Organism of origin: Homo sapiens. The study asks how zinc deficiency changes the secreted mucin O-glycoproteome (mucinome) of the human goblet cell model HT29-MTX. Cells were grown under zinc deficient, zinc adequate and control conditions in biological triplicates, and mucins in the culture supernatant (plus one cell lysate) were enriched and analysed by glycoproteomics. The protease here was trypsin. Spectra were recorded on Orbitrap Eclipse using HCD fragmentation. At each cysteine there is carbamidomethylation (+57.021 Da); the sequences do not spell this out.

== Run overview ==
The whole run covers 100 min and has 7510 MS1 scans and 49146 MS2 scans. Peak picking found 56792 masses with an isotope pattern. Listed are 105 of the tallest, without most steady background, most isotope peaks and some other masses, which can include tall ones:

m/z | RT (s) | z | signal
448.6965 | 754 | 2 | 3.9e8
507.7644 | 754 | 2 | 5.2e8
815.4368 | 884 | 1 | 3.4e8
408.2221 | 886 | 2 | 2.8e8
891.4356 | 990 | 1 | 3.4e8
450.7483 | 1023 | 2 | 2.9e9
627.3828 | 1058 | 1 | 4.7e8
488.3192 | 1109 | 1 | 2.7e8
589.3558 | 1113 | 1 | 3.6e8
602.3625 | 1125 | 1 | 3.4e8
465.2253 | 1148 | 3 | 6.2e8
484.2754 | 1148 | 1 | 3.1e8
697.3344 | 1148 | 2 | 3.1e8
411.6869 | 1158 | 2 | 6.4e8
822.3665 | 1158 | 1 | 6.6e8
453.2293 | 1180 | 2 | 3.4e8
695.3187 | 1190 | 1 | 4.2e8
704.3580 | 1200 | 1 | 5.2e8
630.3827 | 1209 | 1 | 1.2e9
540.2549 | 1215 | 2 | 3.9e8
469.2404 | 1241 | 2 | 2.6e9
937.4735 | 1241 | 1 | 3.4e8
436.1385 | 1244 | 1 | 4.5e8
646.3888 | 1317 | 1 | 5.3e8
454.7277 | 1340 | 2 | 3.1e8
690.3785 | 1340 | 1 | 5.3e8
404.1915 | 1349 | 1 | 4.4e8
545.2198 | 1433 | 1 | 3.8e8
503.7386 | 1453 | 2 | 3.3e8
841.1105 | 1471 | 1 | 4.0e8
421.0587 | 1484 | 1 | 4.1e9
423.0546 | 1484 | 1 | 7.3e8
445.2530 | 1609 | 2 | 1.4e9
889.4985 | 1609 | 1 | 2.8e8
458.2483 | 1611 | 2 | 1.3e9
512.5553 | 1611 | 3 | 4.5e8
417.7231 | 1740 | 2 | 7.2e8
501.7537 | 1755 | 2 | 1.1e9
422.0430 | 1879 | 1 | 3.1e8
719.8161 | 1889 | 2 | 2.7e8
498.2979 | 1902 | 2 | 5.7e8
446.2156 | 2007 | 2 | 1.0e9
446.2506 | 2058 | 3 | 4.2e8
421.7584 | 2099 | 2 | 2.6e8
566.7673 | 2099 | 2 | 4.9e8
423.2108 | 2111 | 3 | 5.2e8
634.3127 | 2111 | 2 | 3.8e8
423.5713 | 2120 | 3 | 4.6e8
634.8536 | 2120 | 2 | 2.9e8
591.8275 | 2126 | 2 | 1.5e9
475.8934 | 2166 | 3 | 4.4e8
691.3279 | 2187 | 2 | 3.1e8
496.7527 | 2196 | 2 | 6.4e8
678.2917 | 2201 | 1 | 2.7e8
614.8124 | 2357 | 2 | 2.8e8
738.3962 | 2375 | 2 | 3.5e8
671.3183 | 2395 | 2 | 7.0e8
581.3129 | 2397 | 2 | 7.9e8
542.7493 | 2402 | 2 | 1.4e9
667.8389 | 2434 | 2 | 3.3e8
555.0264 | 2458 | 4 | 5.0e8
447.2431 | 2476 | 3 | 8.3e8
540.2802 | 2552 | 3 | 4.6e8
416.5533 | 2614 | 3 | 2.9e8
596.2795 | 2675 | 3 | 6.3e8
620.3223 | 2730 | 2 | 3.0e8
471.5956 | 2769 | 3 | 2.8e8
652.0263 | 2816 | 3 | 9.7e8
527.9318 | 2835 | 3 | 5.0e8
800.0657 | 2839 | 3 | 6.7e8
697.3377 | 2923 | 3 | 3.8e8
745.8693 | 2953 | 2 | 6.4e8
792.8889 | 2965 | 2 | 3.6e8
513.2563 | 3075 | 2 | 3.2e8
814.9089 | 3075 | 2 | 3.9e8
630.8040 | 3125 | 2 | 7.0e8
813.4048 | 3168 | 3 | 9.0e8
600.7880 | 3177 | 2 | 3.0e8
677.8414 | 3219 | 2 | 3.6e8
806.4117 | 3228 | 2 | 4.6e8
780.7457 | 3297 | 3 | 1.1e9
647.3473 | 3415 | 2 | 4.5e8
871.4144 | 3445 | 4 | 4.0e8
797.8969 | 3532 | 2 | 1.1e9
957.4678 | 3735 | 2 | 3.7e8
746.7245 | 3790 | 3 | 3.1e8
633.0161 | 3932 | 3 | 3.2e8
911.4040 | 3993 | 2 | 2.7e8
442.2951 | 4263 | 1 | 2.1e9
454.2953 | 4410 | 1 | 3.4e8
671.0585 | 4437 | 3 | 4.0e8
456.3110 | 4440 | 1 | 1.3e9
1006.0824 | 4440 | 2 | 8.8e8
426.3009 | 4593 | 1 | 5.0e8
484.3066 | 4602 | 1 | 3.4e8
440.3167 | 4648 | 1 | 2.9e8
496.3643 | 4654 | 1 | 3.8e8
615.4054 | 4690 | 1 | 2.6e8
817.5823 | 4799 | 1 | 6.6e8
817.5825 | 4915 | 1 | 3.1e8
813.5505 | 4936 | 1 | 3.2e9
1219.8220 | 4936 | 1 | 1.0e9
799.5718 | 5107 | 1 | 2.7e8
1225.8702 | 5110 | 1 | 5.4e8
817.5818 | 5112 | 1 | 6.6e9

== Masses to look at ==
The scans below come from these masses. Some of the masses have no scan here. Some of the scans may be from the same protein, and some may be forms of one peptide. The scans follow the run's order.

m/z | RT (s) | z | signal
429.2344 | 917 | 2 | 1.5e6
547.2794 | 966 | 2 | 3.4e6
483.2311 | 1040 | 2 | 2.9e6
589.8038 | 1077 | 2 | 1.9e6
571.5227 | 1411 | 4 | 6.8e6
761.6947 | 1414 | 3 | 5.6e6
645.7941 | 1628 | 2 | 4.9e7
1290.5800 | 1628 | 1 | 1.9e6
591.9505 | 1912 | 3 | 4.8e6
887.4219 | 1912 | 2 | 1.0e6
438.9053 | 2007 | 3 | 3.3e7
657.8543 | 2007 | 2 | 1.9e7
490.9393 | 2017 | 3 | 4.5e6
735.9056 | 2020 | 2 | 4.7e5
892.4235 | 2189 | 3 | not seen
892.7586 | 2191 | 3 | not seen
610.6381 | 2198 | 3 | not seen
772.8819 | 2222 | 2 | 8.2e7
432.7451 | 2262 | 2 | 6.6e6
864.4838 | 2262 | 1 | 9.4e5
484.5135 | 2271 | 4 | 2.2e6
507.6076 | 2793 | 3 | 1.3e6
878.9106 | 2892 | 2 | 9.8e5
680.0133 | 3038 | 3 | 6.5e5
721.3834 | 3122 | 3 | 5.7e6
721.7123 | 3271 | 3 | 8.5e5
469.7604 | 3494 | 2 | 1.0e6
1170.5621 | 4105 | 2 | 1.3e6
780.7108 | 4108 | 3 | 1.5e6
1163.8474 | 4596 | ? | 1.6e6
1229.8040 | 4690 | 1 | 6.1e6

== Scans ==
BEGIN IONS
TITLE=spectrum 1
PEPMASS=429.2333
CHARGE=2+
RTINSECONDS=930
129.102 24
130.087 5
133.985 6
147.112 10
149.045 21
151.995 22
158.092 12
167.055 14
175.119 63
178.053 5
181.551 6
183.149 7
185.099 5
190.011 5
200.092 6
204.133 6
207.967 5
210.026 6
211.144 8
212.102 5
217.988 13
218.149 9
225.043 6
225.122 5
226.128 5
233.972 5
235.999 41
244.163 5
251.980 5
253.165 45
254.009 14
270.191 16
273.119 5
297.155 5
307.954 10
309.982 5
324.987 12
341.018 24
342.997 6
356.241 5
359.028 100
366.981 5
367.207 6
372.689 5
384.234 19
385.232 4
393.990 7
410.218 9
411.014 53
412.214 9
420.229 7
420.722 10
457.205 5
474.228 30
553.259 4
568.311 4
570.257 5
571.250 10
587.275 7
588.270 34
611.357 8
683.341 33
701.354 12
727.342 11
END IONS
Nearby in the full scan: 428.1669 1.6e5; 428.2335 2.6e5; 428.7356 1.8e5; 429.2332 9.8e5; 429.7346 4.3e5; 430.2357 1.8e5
Annotated peaks:
- y1 +R, 175.12
- y4 +PSD, 474.23
- y5 +N, 588.27
- y6^2 +R, 372.69
- b2 +LR, 270.19
- b3 +N, 384.23
- b5 +PS, 568.31
- b6 +D, 683.34
- y1-NH3, 158.09
- y2-NH3, 273.12
- y4-NH3, 457.21
- y5-H2O, 570.26
- y5-NH3, 571.25
- y6-NH3, 727.34
- b2-NH3, 253.17
- b3-NH3, 367.21
- a3, 356.24
- precursor-H2O^2, 420.23
- precursor-NH3^2, 420.72
Proposed sequence: LRNPSDR (confidence 99%)

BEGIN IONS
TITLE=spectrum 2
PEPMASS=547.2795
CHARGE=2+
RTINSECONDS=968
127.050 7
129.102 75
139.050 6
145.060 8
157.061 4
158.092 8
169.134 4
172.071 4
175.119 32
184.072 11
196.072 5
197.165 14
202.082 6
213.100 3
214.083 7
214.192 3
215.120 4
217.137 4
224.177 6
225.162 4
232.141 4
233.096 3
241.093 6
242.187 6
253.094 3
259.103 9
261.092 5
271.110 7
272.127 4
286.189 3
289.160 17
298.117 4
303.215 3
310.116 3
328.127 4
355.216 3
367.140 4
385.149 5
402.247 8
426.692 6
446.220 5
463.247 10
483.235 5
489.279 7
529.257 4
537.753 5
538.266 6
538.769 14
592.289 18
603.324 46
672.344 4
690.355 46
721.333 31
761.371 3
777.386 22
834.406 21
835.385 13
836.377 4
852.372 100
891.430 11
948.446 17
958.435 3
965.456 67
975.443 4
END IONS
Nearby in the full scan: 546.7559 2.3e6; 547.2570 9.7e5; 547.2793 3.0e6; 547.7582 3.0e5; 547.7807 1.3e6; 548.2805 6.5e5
Annotated peaks:
- y1 +R, 175.12
- y2 +K, 303.22
- y3 +C, 463.25
- y4 +E, 592.29
- y5 +E, 721.33
- y6 +M, 852.37
- y6^2, 426.69
- y7 +L, 965.46
- y7^2, 483.24
- b2 +KL, 242.19
- y1-NH3, 158.09
- y2-NH3, 286.19
- y3-NH3, 446.22
- b2-H2O, 224.18
- b2-NH3, 225.16
- b3-H2O, 355.22
- a2, 214.19
- precursor-NH3^2, 538.77
- int(ME-CO), 233.10
- int(ME), 261.09
Proposed sequence: KLMEECKR (confidence 99%)

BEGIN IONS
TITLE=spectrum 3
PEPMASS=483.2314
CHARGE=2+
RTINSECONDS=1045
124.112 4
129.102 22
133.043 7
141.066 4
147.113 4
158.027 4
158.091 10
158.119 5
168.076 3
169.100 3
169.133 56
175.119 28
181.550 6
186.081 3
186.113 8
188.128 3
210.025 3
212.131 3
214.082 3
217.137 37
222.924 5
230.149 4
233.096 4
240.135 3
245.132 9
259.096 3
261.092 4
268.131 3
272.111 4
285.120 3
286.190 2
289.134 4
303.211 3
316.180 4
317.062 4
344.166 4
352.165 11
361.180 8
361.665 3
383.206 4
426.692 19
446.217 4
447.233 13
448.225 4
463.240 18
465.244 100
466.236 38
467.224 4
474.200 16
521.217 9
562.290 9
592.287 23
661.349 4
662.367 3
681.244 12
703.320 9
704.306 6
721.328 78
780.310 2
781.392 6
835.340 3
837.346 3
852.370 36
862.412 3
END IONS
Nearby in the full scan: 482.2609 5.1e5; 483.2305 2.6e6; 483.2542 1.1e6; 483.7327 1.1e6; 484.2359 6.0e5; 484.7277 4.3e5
Relative to scan 2, this peptide measures about 128.10 Da lighter. Recurring here: that scan's y1, y2, y3, y4, y5, y6 and y6^2.
Annotated peaks:
- y1 +R, 175.12
- y2 +K, 303.21
- y3 +C, 463.24
- y4 +E, 592.29
- y5 +E, 721.33
- y6 +M, 852.37
- y6^2, 426.69
- b2 +LM, 245.13
- y1-NH3, 158.09
- y2-NH3, 286.19
- y3-NH3, 446.22
- y5-H2O, 703.32
- y5-NH3, 704.31
- y5-H2O^2, 352.17
- y6-NH3, 835.34
- a2, 217.14
- int(ME-CO), 233.10
- int(ME), 261.09
- int(CK), 289.13
- immonium C(cam), 133.04
Proposed sequence: LMEECKR (confidence 99%)

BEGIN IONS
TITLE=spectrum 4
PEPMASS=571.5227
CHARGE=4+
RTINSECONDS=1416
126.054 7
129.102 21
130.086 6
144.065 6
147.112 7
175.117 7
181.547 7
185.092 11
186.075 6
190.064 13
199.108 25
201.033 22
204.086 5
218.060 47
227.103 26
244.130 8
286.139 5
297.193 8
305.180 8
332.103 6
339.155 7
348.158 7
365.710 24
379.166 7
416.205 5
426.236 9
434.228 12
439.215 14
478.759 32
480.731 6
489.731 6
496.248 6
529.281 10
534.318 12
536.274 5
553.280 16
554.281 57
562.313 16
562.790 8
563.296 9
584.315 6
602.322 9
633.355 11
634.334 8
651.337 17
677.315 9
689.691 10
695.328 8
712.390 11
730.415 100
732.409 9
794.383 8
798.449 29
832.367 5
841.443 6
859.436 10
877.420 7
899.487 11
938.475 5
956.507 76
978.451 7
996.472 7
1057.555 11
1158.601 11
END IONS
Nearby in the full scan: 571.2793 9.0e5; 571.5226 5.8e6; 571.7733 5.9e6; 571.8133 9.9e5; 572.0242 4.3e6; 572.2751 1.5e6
Annotated peaks:
- y1 +K, 147.11
- y3 +GT, 305.18
- y4 +E, 434.23
- y5 +K, 562.31
- y6 +A, 633.36
- y7 +P, 730.42
- y7^2, 365.71
- y8 +E, 859.44
- y9 +P, 956.51
- y9^2, 478.76
- y10 +T, 1057.56
- y10^2, 529.28
- y11 +T, 1158.60
- y19^3, 651.34
- b2 +GC, 218.06
- b3 +N, 332.10
- y1-H2O, 129.10
- y1-NH3, 130.09
- y7-H2O, 712.39
- y8-H2O, 841.44
- a2, 190.06
- int(PS), 185.09
- int(TP), 199.11
- int(PE), 227.10
- int(PAK), 297.19
- int(EPAK), 426.24
Proposed sequence: GCNPSGHTQSVTTPEPAKEGTK (confidence 99%)

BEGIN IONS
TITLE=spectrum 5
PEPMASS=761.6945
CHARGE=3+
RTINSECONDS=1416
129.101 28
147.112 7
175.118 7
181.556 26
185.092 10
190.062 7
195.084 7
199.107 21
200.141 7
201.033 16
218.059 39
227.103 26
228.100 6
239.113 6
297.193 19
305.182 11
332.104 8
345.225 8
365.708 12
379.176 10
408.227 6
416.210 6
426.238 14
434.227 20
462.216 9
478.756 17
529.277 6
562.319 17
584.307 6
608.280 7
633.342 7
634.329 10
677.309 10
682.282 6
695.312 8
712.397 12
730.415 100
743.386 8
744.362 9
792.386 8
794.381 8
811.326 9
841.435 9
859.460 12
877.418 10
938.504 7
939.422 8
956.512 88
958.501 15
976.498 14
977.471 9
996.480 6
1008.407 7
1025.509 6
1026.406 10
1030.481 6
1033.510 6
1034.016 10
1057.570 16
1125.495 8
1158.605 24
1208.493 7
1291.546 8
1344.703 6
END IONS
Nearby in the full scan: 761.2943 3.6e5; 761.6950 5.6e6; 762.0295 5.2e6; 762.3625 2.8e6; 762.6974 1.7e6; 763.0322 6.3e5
The same neutral mass as scan 4, in a different charge state and at about the same time. The peaks in common include that scan's y5, y7, y7^2, y9, y9^2, y10, y10^2 and y11.
Annotated peaks:
- y1 +K, 147.11
- y3 +GT, 305.18
- y4 +E, 434.23
- y5 +K, 562.32
- y7 +PA, 730.42
- y7^2, 365.71
- y8 +E, 859.46
- y9 +P, 956.51
- y9^2, 478.76
- y10 +T, 1057.57
- y10^2, 529.28
- y11 +T, 1158.61
- y13 +SV, 1344.70
- y19^2, 976.50
- y20^2 +N, 1033.51
- b2 +GC, 218.06
- b3 +N, 332.10
- b8, 811.33
- b10 +QS, 1026.41
- b11 +V, 1125.50
- y1-H2O, 129.10
- y4-H2O, 416.21
- y7-H2O, 712.40
- y8-H2O, 841.44
- y9-H2O, 938.50
- b10-H2O, 1008.41
- b12-H2O, 1208.49
- a2, 190.06
- int(PS), 185.09
- int(TP), 199.11
- int(AK), 200.14
- int(PE), 227.10
- int(HT), 239.11
- int(PAK), 297.19
- int(PSGH), 379.18
- int(EPAK), 426.24
- int(PAKEGT), 584.31
- int(PSGHTQ), 608.28
- y20^2 iso1, 1034.02
Proposed sequence: GCNPSGHTQSVTTPEPAKEGTK (confidence 99%)

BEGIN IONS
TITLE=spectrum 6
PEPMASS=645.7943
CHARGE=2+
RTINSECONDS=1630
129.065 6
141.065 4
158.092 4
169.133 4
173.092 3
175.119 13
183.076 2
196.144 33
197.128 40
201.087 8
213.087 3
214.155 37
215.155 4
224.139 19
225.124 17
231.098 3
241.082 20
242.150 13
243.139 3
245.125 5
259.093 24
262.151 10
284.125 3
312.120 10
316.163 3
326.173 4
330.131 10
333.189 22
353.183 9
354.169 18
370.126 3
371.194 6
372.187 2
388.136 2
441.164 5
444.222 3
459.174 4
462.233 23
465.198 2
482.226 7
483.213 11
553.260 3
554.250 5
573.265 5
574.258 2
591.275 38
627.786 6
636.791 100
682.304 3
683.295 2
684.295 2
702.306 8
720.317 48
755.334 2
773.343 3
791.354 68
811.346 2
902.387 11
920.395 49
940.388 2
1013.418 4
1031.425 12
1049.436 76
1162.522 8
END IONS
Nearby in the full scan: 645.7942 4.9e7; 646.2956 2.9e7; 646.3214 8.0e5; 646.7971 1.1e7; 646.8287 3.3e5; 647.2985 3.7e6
Annotated peaks:
- y1 +R, 175.12
- y2 +S, 262.15
- y3 +A, 333.19
- y4 +E, 462.23
- y5 +E, 591.28
- y6 +E, 720.32
- y7 +A, 791.35
- y8 +E, 920.40
- y9 +E, 1049.44
- y10 +L, 1162.52
- b2 +QL, 242.15
- b3 +E, 371.19
- y1-NH3, 158.09
- y2-NH3, 245.13
- y3-NH3, 316.16
- y4-H2O, 444.22
- y5-H2O, 573.27
- y6-H2O, 702.31
- y7-H2O, 773.34
- y8-H2O, 902.39
- y9-H2O, 1031.43
- b2-H2O, 224.14
- b2-NH3, 225.12
- b3-H2O, 353.18
- b3-NH3, 354.17
- b4-H2O, 482.23
- b4-NH3, 483.21
- b5-H2O, 553.26
- b5-NH3, 554.25
- b6-H2O, 682.30
- b6-NH3, 683.30
- b7-H2O, 811.35
- b8-H2O, 940.39
- a2, 214.16
- precursor-H2O^2, 636.79
- int(EA-CO), 173.09
- int(EA-H2O), 183.08
- int(EA), 201.09
- int(EE-CO), 231.10
- int(EE-H2O), 241.08
- int(EE), 259.09
- int(EEA-H2O), 312.12
- int(EEA), 330.13
- int(EEE-H2O), 370.13
- int(EEE), 388.14
- int(EEAE), 459.17
Proposed sequence: QLEEAEEEASR (confidence 99%)

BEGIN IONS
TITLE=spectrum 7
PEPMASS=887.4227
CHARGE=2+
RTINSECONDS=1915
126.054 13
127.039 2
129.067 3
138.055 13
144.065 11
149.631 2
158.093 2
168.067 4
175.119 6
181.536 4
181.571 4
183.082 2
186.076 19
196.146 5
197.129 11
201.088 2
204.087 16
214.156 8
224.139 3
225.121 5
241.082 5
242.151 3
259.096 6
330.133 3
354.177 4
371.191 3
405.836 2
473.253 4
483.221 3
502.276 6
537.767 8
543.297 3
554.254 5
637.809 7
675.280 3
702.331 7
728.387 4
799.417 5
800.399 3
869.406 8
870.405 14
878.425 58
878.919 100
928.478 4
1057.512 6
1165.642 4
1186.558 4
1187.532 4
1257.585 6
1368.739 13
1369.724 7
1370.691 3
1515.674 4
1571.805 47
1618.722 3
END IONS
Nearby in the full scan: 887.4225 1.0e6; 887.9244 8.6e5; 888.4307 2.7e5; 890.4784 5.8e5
Compared with scan 6, this peptide measures about 483.26 Da heavier. Shared peaks include that scan's b2, b3 and y1.
Annotated peaks:
- y1 +R, 175.12
- y5, 502.28
- y9^2, 473.25
- y10^2 +E, 537.77
- y12^2 +AE, 637.81
- y13^2 +E, 702.33
- b2 +QL, 242.15
- b3 +E, 371.19
- y1-NH3, 158.09
- y7-NH3, 728.39
- y8-NH3, 799.42
- y9-NH3, 928.48
- y10-NH3, 1057.51
- y11-NH3, 1186.56
- y12-NH3, 1257.59
- y14-NH3, 1515.67
- b2-H2O, 224.14
- b2-NH3, 225.12
- b5-NH3, 554.25
- a2, 214.16
- precursor-H2O^2, 878.43
- precursor-NH3^2, 878.92
- int(AG), 129.07
- int(EA), 201.09
- int(EEA), 330.13
Proposed sequence: QLEEAEEEASRAQAGR (confidence 90%)

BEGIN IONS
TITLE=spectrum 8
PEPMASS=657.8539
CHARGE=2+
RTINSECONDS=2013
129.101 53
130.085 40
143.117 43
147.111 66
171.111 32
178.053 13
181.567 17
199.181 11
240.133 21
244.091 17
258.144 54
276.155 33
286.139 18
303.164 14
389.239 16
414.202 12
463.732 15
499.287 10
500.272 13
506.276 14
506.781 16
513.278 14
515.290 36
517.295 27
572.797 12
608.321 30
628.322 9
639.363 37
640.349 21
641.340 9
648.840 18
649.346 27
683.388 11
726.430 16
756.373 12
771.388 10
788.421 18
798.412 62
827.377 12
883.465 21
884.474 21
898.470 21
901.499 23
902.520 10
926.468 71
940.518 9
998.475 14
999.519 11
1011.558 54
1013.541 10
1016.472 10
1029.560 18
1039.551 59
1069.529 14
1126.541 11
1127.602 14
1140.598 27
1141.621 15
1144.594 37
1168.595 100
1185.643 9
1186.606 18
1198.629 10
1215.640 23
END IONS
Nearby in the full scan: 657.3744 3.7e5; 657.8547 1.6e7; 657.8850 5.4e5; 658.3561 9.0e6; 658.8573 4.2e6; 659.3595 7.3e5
Annotated peaks:
- y1 +K, 147.11
- y2 +E, 276.16
- y3 +L, 389.24
- y4 +Q, 517.30
- y6 +RD, 788.42
- y7 +L, 901.50
- y8 +Q, 1029.56
- y8^2, 515.29
- y9 +D, 1144.59
- y9^2, 572.80
- y10 +A, 1215.64
- y10^2, 608.32
- b2 +VA, 171.11
- b3 +D, 286.14
- b4 +Q, 414.20
- b6 +LR, 683.39
- b7 +D, 798.41
- b8 +Q, 926.47
- b8^2, 463.73
- b9 +L, 1039.55
- b10 +E, 1168.60
- y1-H2O, 129.10
- y1-NH3, 130.09
- y4-H2O, 499.29
- y4-NH3, 500.27
- y6-NH3, 771.39
- y7-NH3, 884.47
- y8-H2O, 1011.56
- y8-H2O^2, 506.28
- y8-NH3^2, 506.78
- y10-NH3, 1198.63
- a2, 143.12
- a3, 258.14
- a8, 898.47
- a10, 1140.60
- precursor-H2O^2, 648.84
- precursor-NH3^2, 649.35
- int(DQ), 244.09
- int(DQLR), 513.28
Proposed sequence: VADQLRDQLEK (confidence 99%)

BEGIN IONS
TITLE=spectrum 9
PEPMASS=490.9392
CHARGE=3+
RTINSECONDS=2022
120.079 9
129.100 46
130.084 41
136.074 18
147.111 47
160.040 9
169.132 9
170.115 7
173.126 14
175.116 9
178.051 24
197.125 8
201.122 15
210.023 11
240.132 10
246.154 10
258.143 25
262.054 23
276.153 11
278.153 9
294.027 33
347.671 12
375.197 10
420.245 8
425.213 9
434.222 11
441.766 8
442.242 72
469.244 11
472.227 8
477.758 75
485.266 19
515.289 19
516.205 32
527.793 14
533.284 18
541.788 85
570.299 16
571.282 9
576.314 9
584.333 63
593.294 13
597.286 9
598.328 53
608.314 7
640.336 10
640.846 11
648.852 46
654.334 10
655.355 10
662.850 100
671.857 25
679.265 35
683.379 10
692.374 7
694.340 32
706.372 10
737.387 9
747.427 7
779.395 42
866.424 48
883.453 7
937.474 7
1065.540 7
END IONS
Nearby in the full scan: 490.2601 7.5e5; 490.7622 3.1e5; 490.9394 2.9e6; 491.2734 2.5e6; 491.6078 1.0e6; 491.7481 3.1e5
Relative to scan 8, this peptide measures about 156.10 Da heavier. Shared peaks include scan 8's y1, y2, y8^2 and y10^2. Moved by the same mass, divided by the ion's charge: scan 8's b3 to 442.24 (b4 here), b4 to 570.30 (b5 here), b8^2 to 541.79 (b9^2 here).
Annotated peaks:
- y1 +K, 147.11
- y2 +E, 276.15
- y8^2, 515.29
- y10^2 +AD, 608.31
- b4, 442.24
- b5 +Q, 570.30
- b6 +L, 683.38
- b7^2 +R, 420.25
- b8^2 +D, 477.76
- b9^2 +Q, 541.79
- b10^2 +L, 598.33
- b11^2 +E, 662.85
- y1-H2O, 129.10
- y1-NH3, 130.08
- y2-H2O, 258.14
- y11-H2O^2, 648.85
- b2-NH3^2, 120.08
- b4-NH3, 425.21
- b8-NH3, 937.47
- b8-NH3^2, 469.24
- b9-NH3, 1065.54
- b9-NH3^2, 533.28
- b11-NH3^2, 654.33
- precursor-NH3^3, 485.27
Proposed sequence: RVADQLRDQLEK (confidence 99%)

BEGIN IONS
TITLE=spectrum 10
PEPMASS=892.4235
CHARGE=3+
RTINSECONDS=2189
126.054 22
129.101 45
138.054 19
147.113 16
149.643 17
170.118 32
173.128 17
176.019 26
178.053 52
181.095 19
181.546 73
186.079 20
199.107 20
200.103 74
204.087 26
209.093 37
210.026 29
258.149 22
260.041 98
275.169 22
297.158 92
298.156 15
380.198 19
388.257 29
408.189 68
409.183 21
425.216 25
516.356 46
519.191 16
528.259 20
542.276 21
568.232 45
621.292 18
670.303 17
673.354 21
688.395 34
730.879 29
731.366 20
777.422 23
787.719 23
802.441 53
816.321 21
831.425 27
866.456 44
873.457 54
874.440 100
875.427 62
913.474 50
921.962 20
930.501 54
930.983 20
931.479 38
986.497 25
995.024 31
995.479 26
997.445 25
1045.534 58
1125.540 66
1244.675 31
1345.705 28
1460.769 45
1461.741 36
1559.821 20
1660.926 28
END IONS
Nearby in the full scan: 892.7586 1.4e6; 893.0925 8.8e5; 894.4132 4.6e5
Annotated peaks:
- y1 +K, 147.11
- y2 +Q, 275.17
- y3 +L, 388.26
- y4 +K, 516.36
- y6 +GD, 688.40
- y7 +N, 802.44
- y8 +Q, 930.50
- y11 +NSL, 1244.68
- y12 +T, 1345.71
- y12^2, 673.35
- y13^2 +D, 730.88
- y14 +V, 1559.82
- y16^2 +AT, 866.46
- y19^2 +TEQ, 1045.53
- y20^2 +C, 1125.54
- b7, 816.32
- y1-H2O, 129.10
- y2-NH3, 258.15
- y8-NH3, 913.47
- y17-NH3^2, 921.96
- y18-NH3^2, 986.50
- b2-H2O, 209.09
- b4-H2O, 408.19
- a2, 199.11
- int(PAQ), 297.16
- int(QCTE), 519.19
Proposed sequence: EPAQCTEQATVDTNSLQNGDKLQK (confidence 99%)

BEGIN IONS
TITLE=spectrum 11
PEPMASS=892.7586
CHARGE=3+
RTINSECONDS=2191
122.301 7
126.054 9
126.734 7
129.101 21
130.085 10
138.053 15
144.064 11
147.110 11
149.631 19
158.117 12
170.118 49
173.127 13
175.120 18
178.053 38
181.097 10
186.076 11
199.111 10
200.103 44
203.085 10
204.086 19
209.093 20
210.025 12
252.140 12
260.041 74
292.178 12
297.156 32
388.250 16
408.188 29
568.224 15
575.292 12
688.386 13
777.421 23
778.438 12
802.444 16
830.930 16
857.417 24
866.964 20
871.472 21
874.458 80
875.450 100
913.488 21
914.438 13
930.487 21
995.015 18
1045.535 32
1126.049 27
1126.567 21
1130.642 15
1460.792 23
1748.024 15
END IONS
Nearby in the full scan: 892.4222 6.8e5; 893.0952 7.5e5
Annotated peaks:
- y3 +LQK, 388.25
- y6 +GDK, 688.39
- y7 +N, 802.44
- y8 +Q, 930.49
- y15^2, 830.93
- y18^2 +EQA, 995.02
- y19^2 +T, 1045.54
- y1-H2O, 129.10
- y1-NH3, 130.09
- y8-NH3, 913.49
- b2-H2O, 209.09
- b4-H2O, 408.19
- b5-H2O, 568.22
- a2, 199.11
- int(PAQ), 297.16
Proposed sequence: EPAQCTEQATVDTNSLQNGDKLQK at M+1 (confidence 90%)

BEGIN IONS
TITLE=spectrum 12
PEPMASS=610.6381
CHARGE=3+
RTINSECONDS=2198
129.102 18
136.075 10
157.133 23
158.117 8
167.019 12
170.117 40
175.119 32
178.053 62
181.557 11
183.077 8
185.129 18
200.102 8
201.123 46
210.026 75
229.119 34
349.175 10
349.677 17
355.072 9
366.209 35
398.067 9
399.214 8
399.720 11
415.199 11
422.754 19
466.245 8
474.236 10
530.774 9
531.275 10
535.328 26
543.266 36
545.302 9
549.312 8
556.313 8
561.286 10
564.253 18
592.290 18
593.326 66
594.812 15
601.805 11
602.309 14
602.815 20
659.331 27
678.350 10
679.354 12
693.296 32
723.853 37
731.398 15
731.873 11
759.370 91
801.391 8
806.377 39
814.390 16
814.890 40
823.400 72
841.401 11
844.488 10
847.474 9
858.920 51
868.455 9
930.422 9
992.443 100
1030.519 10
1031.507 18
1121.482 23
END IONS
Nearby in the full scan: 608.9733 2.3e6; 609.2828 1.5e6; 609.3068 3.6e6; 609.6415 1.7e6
Annotated peaks:
- y1 +R, 175.12
- y7^2, 474.24
- y8^2 +L, 530.77
- y9^2 +Q, 594.81
- y10^2 +E, 659.33
- y11^2 +E, 723.85
- y12^2 +A, 759.37
- y13^2 +Q, 823.40
- y14^2 +A, 858.92
- b2 +LA, 185.13
- y6-NH3, 801.39
- y13-H2O^2, 814.39
- y13-NH3^2, 814.89
- a2, 157.13
- y8^2 iso1, 531.28
Proposed sequence: LAQAEEQLEQETRER (confidence 99%)
Looks chimeric with: VEGELEEMER, charge 2, m/z 610.78; its peaks: b2 229.12, y4 564.25, y5 693.30, y6 806.38, y8 992.44, y9 1121.48

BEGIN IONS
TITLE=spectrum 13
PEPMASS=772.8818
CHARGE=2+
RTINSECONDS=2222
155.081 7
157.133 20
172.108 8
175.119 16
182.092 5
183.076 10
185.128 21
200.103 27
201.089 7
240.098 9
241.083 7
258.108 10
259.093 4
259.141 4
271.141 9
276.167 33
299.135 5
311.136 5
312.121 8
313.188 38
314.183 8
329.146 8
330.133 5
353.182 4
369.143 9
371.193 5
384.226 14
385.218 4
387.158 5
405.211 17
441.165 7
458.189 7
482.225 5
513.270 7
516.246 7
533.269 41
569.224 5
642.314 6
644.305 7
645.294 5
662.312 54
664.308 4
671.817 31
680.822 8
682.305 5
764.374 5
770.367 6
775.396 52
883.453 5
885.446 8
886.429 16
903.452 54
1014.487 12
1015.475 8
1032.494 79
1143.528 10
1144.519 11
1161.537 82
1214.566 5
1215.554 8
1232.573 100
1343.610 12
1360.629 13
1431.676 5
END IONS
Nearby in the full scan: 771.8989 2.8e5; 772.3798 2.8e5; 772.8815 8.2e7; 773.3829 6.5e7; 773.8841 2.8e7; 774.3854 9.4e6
Against scan 12, the neutral mass is about 285.14 Da lighter. Recurring here: scan 12's b2 and y1. Shifted by that mass, divided by the ion's charge: that scan's y13^2 to 680.82 (y11^2 here).
Annotated peaks:
- y1 +R, 175.12
- y2 +T, 276.17
- y3 +E, 405.21
- y4 +Q, 533.27
- y5 +E, 662.31
- y6 +L, 775.40
- y7 +Q, 903.45
- y8 +E, 1032.49
- y9 +E, 1161.54
- y10 +A, 1232.57
- y11 +Q, 1360.63
- y11^2, 680.82
- y12 +A, 1431.68
- b2 +LA, 185.13
- b3 +Q, 313.19
- b4 +A, 384.23
- b5 +E, 513.27
- b6 +E, 642.31
- b7 +Q, 770.37
- b8 +L, 883.45
- y2-NH3, 259.14
- y4-NH3, 516.25
- y5-H2O, 644.31
- y5-NH3, 645.29
- y7-H2O, 885.45
- y7-NH3, 886.43
- y8-H2O, 1014.49
- y8-NH3, 1015.48
- y9-H2O, 1143.53
- y9-NH3, 1144.52
- y10-H2O, 1214.57
- y10-NH3, 1215.55
- y11-NH3, 1343.61
- y11-H2O^2, 671.82
- a2, 157.13
- precursor-NH3^2, 764.37
- int(AQ-CO), 172.11
- int(AE-H2O), 183.08
- int(AQ), 200.10
- int(AE), 201.09
- int(EQ-H2O), 240.10
- int(EE-H2O), 241.08
- int(EQ), 258.11
- int(EE), 259.09
- int(AQA), 271.14
- int(QAE-H2O), 311.14
- int(AEE-H2O), 312.12
- int(QAE), 329.15
- int(AEE), 330.13
- int(EQL-H2O), 353.18
- int(EQL), 371.19
- int(QAEE), 458.19
Proposed sequence: LAQAEEQLEQETR (confidence 99%)

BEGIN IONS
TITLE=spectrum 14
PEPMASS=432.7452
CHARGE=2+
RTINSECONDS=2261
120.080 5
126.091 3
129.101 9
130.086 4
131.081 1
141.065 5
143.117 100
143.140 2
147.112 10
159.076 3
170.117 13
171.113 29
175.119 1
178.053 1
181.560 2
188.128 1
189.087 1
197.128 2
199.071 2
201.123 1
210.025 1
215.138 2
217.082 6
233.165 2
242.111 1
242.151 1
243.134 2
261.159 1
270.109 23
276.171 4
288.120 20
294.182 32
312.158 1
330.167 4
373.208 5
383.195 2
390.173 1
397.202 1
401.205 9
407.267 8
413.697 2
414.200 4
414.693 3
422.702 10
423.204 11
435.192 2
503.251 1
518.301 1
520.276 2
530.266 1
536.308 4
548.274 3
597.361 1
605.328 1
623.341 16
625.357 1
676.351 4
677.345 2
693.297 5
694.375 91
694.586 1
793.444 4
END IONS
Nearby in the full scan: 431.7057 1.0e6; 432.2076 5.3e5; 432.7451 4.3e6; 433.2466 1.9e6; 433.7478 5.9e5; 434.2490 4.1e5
Annotated peaks:
- y1 +K, 147.11
- y2 +F, 294.18
- y3 +I, 407.27
- y4 +E, 536.31
- y5 +S, 623.34
- y6 +A, 694.38
- y7 +V, 793.44
- b2 +AV, 171.11
- b3 +A, 242.15
- y1-H2O, 129.10
- y1-NH3, 130.09
- y2-H2O, 276.17
- y4-H2O, 518.30
- y5-H2O, 605.33
- y6-NH3, 677.35
- a2, 143.12
- int(AS-CO), 131.08
- int(AS-H2O), 141.07
- int(AS), 159.08
- int(SE-CO), 189.09
- int(SE-H2O), 199.07
- int(EI-CO), 215.14
- int(SE), 217.08
- int(IF-CO), 233.17
- int(EI), 243.13
- int(IF), 261.16
- int(ASE-H2O), 270.11
- int(ASE), 288.12
- int(SEI), 330.17
- int(ASEI), 401.21
- immonium F, 120.08
Proposed sequence: AVASEIFK (confidence 99%)

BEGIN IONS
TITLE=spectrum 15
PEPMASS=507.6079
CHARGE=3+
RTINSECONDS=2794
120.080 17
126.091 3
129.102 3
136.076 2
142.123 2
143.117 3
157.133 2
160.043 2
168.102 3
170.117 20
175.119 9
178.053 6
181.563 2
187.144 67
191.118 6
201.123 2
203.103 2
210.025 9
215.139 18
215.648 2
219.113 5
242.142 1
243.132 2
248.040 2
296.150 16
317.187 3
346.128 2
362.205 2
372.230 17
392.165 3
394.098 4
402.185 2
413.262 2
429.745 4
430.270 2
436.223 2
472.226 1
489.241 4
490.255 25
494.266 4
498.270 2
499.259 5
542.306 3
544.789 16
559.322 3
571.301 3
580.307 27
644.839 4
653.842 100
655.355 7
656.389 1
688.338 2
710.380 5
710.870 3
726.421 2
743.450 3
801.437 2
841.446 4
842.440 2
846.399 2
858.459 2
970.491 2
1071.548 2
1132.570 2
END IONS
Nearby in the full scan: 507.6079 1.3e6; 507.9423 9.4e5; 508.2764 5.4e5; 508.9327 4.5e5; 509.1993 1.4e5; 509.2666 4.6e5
Annotated peaks:
- y1 +R, 175.12
- y3^2 +VR, 215.65
- y6 +ALE, 743.45
- y6^2, 372.23
- y7^2 +D, 429.75
- y8^2 +E, 494.27
- y9^2 +T, 544.79
- y10^2 +A, 580.31
- y11^2 +F, 653.84
- y12^2 +L, 710.38
- b2 +TL, 215.14
- b3 +F, 362.21
- y3-NH3, 413.26
- y4-NH3, 542.31
- y6-NH3, 726.42
- y7-NH3, 841.45
- y8-NH3, 970.49
- y9-NH3, 1071.55
- y10-H2O^2, 571.30
- y11-H2O^2, 644.84
- a2, 187.14
- int(FA-CO), 191.12
- int(FA), 219.11
- int(LE), 243.13
- int(TED), 346.13
- immonium F, 120.08
Proposed sequence: TLFATEDALEVRR (confidence 99%)

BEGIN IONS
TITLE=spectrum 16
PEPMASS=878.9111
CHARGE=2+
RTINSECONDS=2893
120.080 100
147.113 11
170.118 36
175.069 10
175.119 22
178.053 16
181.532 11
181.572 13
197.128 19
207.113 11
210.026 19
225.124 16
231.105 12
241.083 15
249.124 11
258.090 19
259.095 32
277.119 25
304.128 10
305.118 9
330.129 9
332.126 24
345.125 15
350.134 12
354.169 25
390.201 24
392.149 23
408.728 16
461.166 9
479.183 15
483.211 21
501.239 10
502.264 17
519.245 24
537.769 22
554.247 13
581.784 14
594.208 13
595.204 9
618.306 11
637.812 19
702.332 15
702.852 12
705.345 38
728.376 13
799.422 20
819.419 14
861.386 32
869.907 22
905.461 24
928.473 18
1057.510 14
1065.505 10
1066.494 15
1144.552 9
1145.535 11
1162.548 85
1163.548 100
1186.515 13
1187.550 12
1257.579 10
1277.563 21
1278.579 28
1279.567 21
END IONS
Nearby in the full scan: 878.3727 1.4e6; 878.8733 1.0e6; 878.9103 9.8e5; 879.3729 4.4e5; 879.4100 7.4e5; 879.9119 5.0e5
Compared with scan 7, this peptide measures about 17.02 Da lighter. Shared peaks include scan 7's y1, y10^2, y12^2 and y13^2. Shifted by that mass: scan 7's b2 to 225.12, b3 to 354.17.
Annotated peaks:
- y1 +R, 175.12
- y8^2, 408.73
- y10^2 +EE, 537.77
- y12^2 +AE, 637.81
- y13^2 +E, 702.33
- b2 +(pyro)-QL, 225.12
- b3 +E, 354.17
- b4 +E, 483.21
- b5 +A, 554.25
- y7-NH3, 728.38
- y8-NH3, 799.42
- y9-NH3, 928.47
- y10-NH3, 1057.51
- y12-NH3, 1257.58
- b2-H2O, 207.11
- a2, 197.13
- precursor-H2O^2, 869.91
- int(EEA), 330.13
Proposed sequence: (pyro)-QLEEAEEEASRAQAGR (confidence 99%)

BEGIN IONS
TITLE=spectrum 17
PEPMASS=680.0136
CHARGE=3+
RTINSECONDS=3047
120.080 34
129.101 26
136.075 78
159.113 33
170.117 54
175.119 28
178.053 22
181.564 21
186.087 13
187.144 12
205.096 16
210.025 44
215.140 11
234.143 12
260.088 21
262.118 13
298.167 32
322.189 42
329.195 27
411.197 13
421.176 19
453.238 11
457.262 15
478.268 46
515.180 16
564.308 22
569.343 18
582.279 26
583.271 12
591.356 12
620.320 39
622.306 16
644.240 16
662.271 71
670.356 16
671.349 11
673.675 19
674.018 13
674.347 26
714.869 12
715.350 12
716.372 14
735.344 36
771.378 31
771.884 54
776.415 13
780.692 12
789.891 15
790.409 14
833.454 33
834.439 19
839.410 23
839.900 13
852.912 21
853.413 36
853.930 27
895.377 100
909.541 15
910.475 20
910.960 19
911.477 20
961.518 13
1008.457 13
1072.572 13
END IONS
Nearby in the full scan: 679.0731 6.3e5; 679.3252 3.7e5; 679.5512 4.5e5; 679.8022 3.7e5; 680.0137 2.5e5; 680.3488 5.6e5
Annotated peaks:
- y2 +SK, 234.14
- y4 +PF, 478.27
- y5 +L, 591.36
- y7 +GQ, 776.42
- y8 +G, 833.45
- b8^2, 453.24
- y1-H2O, 129.10
- b14-H2O^2, 715.35
- b15-H2O^2, 771.88
- precursor-H2O^3, 674.02
- precursor-NH3^3, 674.35
- int(AGG), 186.09
- immonium F, 120.08
- immonium Y, 136.08
Proposed sequence: KLSLGQYDNDAGGQLPFSK (confidence 90%)
Looks chimeric with: LAHMEPVVAAHVGDNYLCDYQGPR, charge 4, m/z 678.82; its peaks: y1 175.12, b3 322.19, y3 329.20, y6 735.34, y7 895.38, y8 1008.46

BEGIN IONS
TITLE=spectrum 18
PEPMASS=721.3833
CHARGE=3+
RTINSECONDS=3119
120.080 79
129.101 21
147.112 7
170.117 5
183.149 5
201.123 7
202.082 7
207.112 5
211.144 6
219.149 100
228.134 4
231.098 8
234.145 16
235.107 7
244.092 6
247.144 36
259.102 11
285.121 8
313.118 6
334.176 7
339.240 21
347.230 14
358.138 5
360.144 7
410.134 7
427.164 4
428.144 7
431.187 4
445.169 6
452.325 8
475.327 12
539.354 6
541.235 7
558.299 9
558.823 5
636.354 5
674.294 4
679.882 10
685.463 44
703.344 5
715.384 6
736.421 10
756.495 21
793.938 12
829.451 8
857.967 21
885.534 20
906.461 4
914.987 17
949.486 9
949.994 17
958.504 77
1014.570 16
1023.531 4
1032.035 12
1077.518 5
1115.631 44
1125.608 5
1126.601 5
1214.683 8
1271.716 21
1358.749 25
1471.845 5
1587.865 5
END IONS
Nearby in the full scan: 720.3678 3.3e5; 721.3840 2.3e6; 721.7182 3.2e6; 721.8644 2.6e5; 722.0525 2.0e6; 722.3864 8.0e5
Annotated peaks:
- y1 +K, 147.11
- y2 +S, 234.15
- y3 +L, 347.23
- y4 +K, 475.33
- y6 +PL, 685.46
- y7 +A, 756.50
- y8 +E, 885.53
- y9 +E, 1014.57
- y10 +T, 1115.63
- y11 +V, 1214.68
- y12 +G, 1271.72
- y12^2, 636.35
- y13 +S, 1358.75
- y13^2, 679.88
- y14 +L, 1471.85
- y14^2, 736.42
- y15^2 +D, 793.94
- y16^2 +A, 829.45
- y17^2 +G, 857.97
- y18^2 +N, 914.99
- y19^2 +S, 958.50
- y20^2 +F, 1032.04
- b2 +VF, 247.14
- b3 +S, 334.18
- y1-H2O, 129.10
- y18-NH3^2, 906.46
- y19-H2O^2, 949.49
- y19-NH3^2, 949.99
- y20-NH3^2, 1023.53
- b4-NH3, 431.19
- a2, 219.15
- precursor-H2O^3, 715.38
- int(PL-CO), 183.15
- int(LS), 201.12
- int(SN), 202.08
- int(FS-CO), 207.11
- int(PL), 211.14
- int(TE), 231.10
- int(FS), 235.11
- int(GAD), 244.09
- int(SNG), 259.10
- int(PLK), 339.24
- int(NGAD), 358.14
- int(PLKL), 452.33
- int(PLKLS), 539.35
- immonium F, 120.08
Proposed sequence: VFSNGADLSGVTEEAPLKLSK (confidence 99%)

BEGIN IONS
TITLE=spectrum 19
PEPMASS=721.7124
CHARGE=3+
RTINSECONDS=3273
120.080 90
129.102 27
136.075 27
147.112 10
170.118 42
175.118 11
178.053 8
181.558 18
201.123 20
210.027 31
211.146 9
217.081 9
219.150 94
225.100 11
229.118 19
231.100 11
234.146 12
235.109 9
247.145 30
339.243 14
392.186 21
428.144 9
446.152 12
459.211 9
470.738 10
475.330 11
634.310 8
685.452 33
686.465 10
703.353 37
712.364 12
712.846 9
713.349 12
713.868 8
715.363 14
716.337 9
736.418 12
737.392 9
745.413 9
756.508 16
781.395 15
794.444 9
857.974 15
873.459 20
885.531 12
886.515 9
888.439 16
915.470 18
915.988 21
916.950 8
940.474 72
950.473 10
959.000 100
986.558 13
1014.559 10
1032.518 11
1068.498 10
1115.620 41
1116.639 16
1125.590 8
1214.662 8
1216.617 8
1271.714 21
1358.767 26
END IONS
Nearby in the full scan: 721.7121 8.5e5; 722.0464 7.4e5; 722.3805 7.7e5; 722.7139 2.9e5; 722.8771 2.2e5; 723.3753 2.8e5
Against scan 18, this peptide measures about 0.99 Da heavier. Shared peaks include that scan's y6, y7, y8, y10, y12, y13, y14^2 and y17^2. Moved by the same mass, divided by the ion's charge: scan 18's y18^2 to 915.47, y19^2 to 959.00, y20^2 to 1032.52.
Annotated peaks:
- y1 +K, 147.11
- y2 +S, 234.15
- y4 +KL, 475.33
- y6 +PL, 685.45
- y7 +A, 756.51
- y8 +E, 885.53
- y10 +TE, 1115.62
- y12 +GV, 1271.71
- y13 +S, 1358.77
- y14^2 +L, 736.42
- y17^2 +GAD, 857.97
- y18^2 +N(deam), 915.47
- y19^2 +S, 959.00
- y20^2 +F, 1032.52
- b2 +VF, 247.15
- y1-H2O, 129.10
- y19-NH3^2, 950.47
- a2, 219.15
- int(LS), 201.12
- int(PL), 211.15
- int(DL), 229.12
- int(FS), 235.11
- int(VTEE), 459.21
- immonium F, 120.08
Proposed sequence: VFSN(deam)GADLSGVTEEAPLKLSK (confidence 98%)

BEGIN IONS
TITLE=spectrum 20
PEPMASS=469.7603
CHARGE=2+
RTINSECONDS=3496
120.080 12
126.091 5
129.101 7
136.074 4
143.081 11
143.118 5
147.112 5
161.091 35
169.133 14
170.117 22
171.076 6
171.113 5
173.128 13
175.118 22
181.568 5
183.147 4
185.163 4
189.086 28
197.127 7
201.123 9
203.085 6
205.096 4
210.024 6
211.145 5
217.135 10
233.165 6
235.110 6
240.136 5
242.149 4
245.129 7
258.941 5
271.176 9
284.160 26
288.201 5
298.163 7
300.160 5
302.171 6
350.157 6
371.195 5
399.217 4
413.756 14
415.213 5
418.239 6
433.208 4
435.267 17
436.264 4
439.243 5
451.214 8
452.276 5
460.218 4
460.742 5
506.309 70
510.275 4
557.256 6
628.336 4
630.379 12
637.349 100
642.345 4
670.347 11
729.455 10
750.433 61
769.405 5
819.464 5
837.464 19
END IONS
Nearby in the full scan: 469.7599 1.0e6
Annotated peaks:
- y1 +R, 175.12
- y2 +L, 288.20
- y3 +F, 435.27
- y4 +A, 506.31
- y5 +M, 637.35
- y6 +L, 750.43
- y7 +S, 837.46
- b2 +TS, 189.09
- b3 +L, 302.17
- b4 +M, 433.21
- y2-NH3, 271.18
- y3-NH3, 418.24
- y7-H2O, 819.46
- b2-H2O, 171.08
- b3-H2O, 284.16
- a2, 161.09
- int(SL-CO), 173.13
- int(SL), 201.12
- int(MA), 203.09
- int(LM-CO), 217.14
- int(LM), 245.13
- immonium F, 120.08
Proposed sequence: TSLMAFLR (confidence 99%)

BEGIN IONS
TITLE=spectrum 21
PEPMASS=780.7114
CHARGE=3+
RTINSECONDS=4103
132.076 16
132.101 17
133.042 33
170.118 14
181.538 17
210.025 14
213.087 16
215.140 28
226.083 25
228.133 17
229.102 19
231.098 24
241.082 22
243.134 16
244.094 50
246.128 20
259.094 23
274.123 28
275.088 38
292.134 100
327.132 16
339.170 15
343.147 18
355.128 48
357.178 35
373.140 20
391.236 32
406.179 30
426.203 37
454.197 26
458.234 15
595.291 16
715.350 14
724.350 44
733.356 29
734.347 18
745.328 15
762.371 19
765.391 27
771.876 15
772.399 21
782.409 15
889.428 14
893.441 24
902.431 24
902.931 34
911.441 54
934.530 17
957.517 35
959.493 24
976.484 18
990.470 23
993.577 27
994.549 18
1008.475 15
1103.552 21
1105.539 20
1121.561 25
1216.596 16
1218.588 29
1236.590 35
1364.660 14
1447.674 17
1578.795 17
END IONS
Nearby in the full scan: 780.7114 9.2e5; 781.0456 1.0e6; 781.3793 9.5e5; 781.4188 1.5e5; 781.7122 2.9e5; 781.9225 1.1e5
Annotated peaks:
- y1 +I, 132.10
- y2 +C, 292.13
- y3 +N, 406.18
- y8, 976.48
- b2 +EE, 259.09
- b3 +N, 373.14
- b9, 1008.48
- b10 +L, 1121.56
- b11 +D, 1236.59
- b12 +Q, 1364.66
- b13^2 +T, 733.36
- b14 +L, 1578.80
- b16^2 +NE, 911.44
- y2-H2O, 274.12
- y6-NH3, 745.33
- b2-H2O, 241.08
- b3-H2O, 355.13
- b4-H2O, 454.20
- b8-H2O, 889.43
- b9-H2O, 990.47
- b10-H2O, 1103.55
- b11-H2O, 1218.59
- b13-H2O, 1447.67
- b13-H2O^2, 724.35
- b16-H2O^2, 902.43
- b16-NH3^2, 902.93
- a2, 231.10
- int(TL), 215.14
- int(EN-H2O), 226.08
- int(EL), 243.13
- int(EN), 244.09
- int(LDQ), 357.18
- immonium C(cam), 133.04
Proposed sequence: EENVGLHQTLDQTLNELNCI (confidence 99%)

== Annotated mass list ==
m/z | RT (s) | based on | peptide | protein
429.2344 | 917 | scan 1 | LRNPSDR | VAPA
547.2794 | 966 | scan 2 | KLMEECKR | VAPA
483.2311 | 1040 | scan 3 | LMEECKR | VAPA
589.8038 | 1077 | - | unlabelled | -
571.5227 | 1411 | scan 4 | GCNPSGHTQSVTTPEPAKEGTK | BCAS1
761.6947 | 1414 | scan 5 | GCNPSGHTQSVTTPEPAKEGTK | BCAS1
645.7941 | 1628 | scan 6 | QLEEAEEEASR | MYH14
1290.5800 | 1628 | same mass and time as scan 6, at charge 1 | QLEEAEEEASR | MYH14
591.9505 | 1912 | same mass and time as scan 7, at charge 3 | QLEEAEEEASRAQAGR | MYH14
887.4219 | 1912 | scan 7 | QLEEAEEEASRAQAGR | MYH14
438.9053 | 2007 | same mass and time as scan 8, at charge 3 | VADQLRDQLEK | MYH14
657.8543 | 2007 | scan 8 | VADQLRDQLEK | MYH14
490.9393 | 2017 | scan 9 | RVADQLRDQLEK | MYH14
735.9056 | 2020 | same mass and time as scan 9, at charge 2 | RVADQLRDQLEK | MYH14
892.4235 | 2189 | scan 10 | EPAQCTEQATVDTNSLQNGDKLQK | BCAS1
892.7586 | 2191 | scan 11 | EPAQCTEQATVDTNSLQNGDKLQK at M+1 | BCAS1
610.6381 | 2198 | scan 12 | LAQAEEQLEQETRER | MYH14
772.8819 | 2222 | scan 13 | LAQAEEQLEQETR | MYH14
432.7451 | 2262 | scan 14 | AVASEIFK | MYO1C
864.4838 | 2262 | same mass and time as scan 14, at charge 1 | AVASEIFK | MYO1C
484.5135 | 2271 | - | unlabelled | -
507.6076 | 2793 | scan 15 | TLFATEDALEVRR | MYO1C
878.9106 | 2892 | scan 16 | (pyro)-QLEEAEEEASRAQAGR | MYH14
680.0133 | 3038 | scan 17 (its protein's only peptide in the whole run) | KLSLGQYDNDAGGQLPFSK | TNS3 (rests on one peptide)
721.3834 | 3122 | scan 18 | VFSNGADLSGVTEEAPLKLSK | SERPINA1
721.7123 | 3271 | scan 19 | VFSN(deam)GADLSGVTEEAPLKLSK | SERPINA1
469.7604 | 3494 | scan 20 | TSLMAFLR | BCAS1
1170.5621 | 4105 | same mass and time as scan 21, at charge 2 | EENVGLHQTLDQTLNELNCI | TPM4
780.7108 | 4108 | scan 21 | EENVGLHQTLDQTLNELNCI | TPM4
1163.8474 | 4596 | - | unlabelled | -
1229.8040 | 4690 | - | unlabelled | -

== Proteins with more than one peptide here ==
- Scans 1, 2 and 3: 3 peptides of Vesicle-associated membrane protein-associated protein A (VAPA, Q9P0L0). These scans cover residues 39-45 and 174-181 of its 249 residues.
- Scans 4, 5, 10, 11 and 20: 3 peptides of Breast carcinoma-amplified sequence 1 (BCAS1, O75363). These scans cover residues 342-363, 441-448 and 521-544 of its 584 residues.
- Scans 6, 7, 8, 9, 12, 13 and 16: 6 peptides of Myosin-14 (MYH14, Q7Z406). These scans cover residues 1840-1854, 1880-1891 and 1902-1917 of its 1995 residues.
- Scans 14 and 15: 2 peptides of Unconventional myosin-Ic (MYO1C, O00159). These scans cover residues 722-734 and 875-882 of its 1063 residues.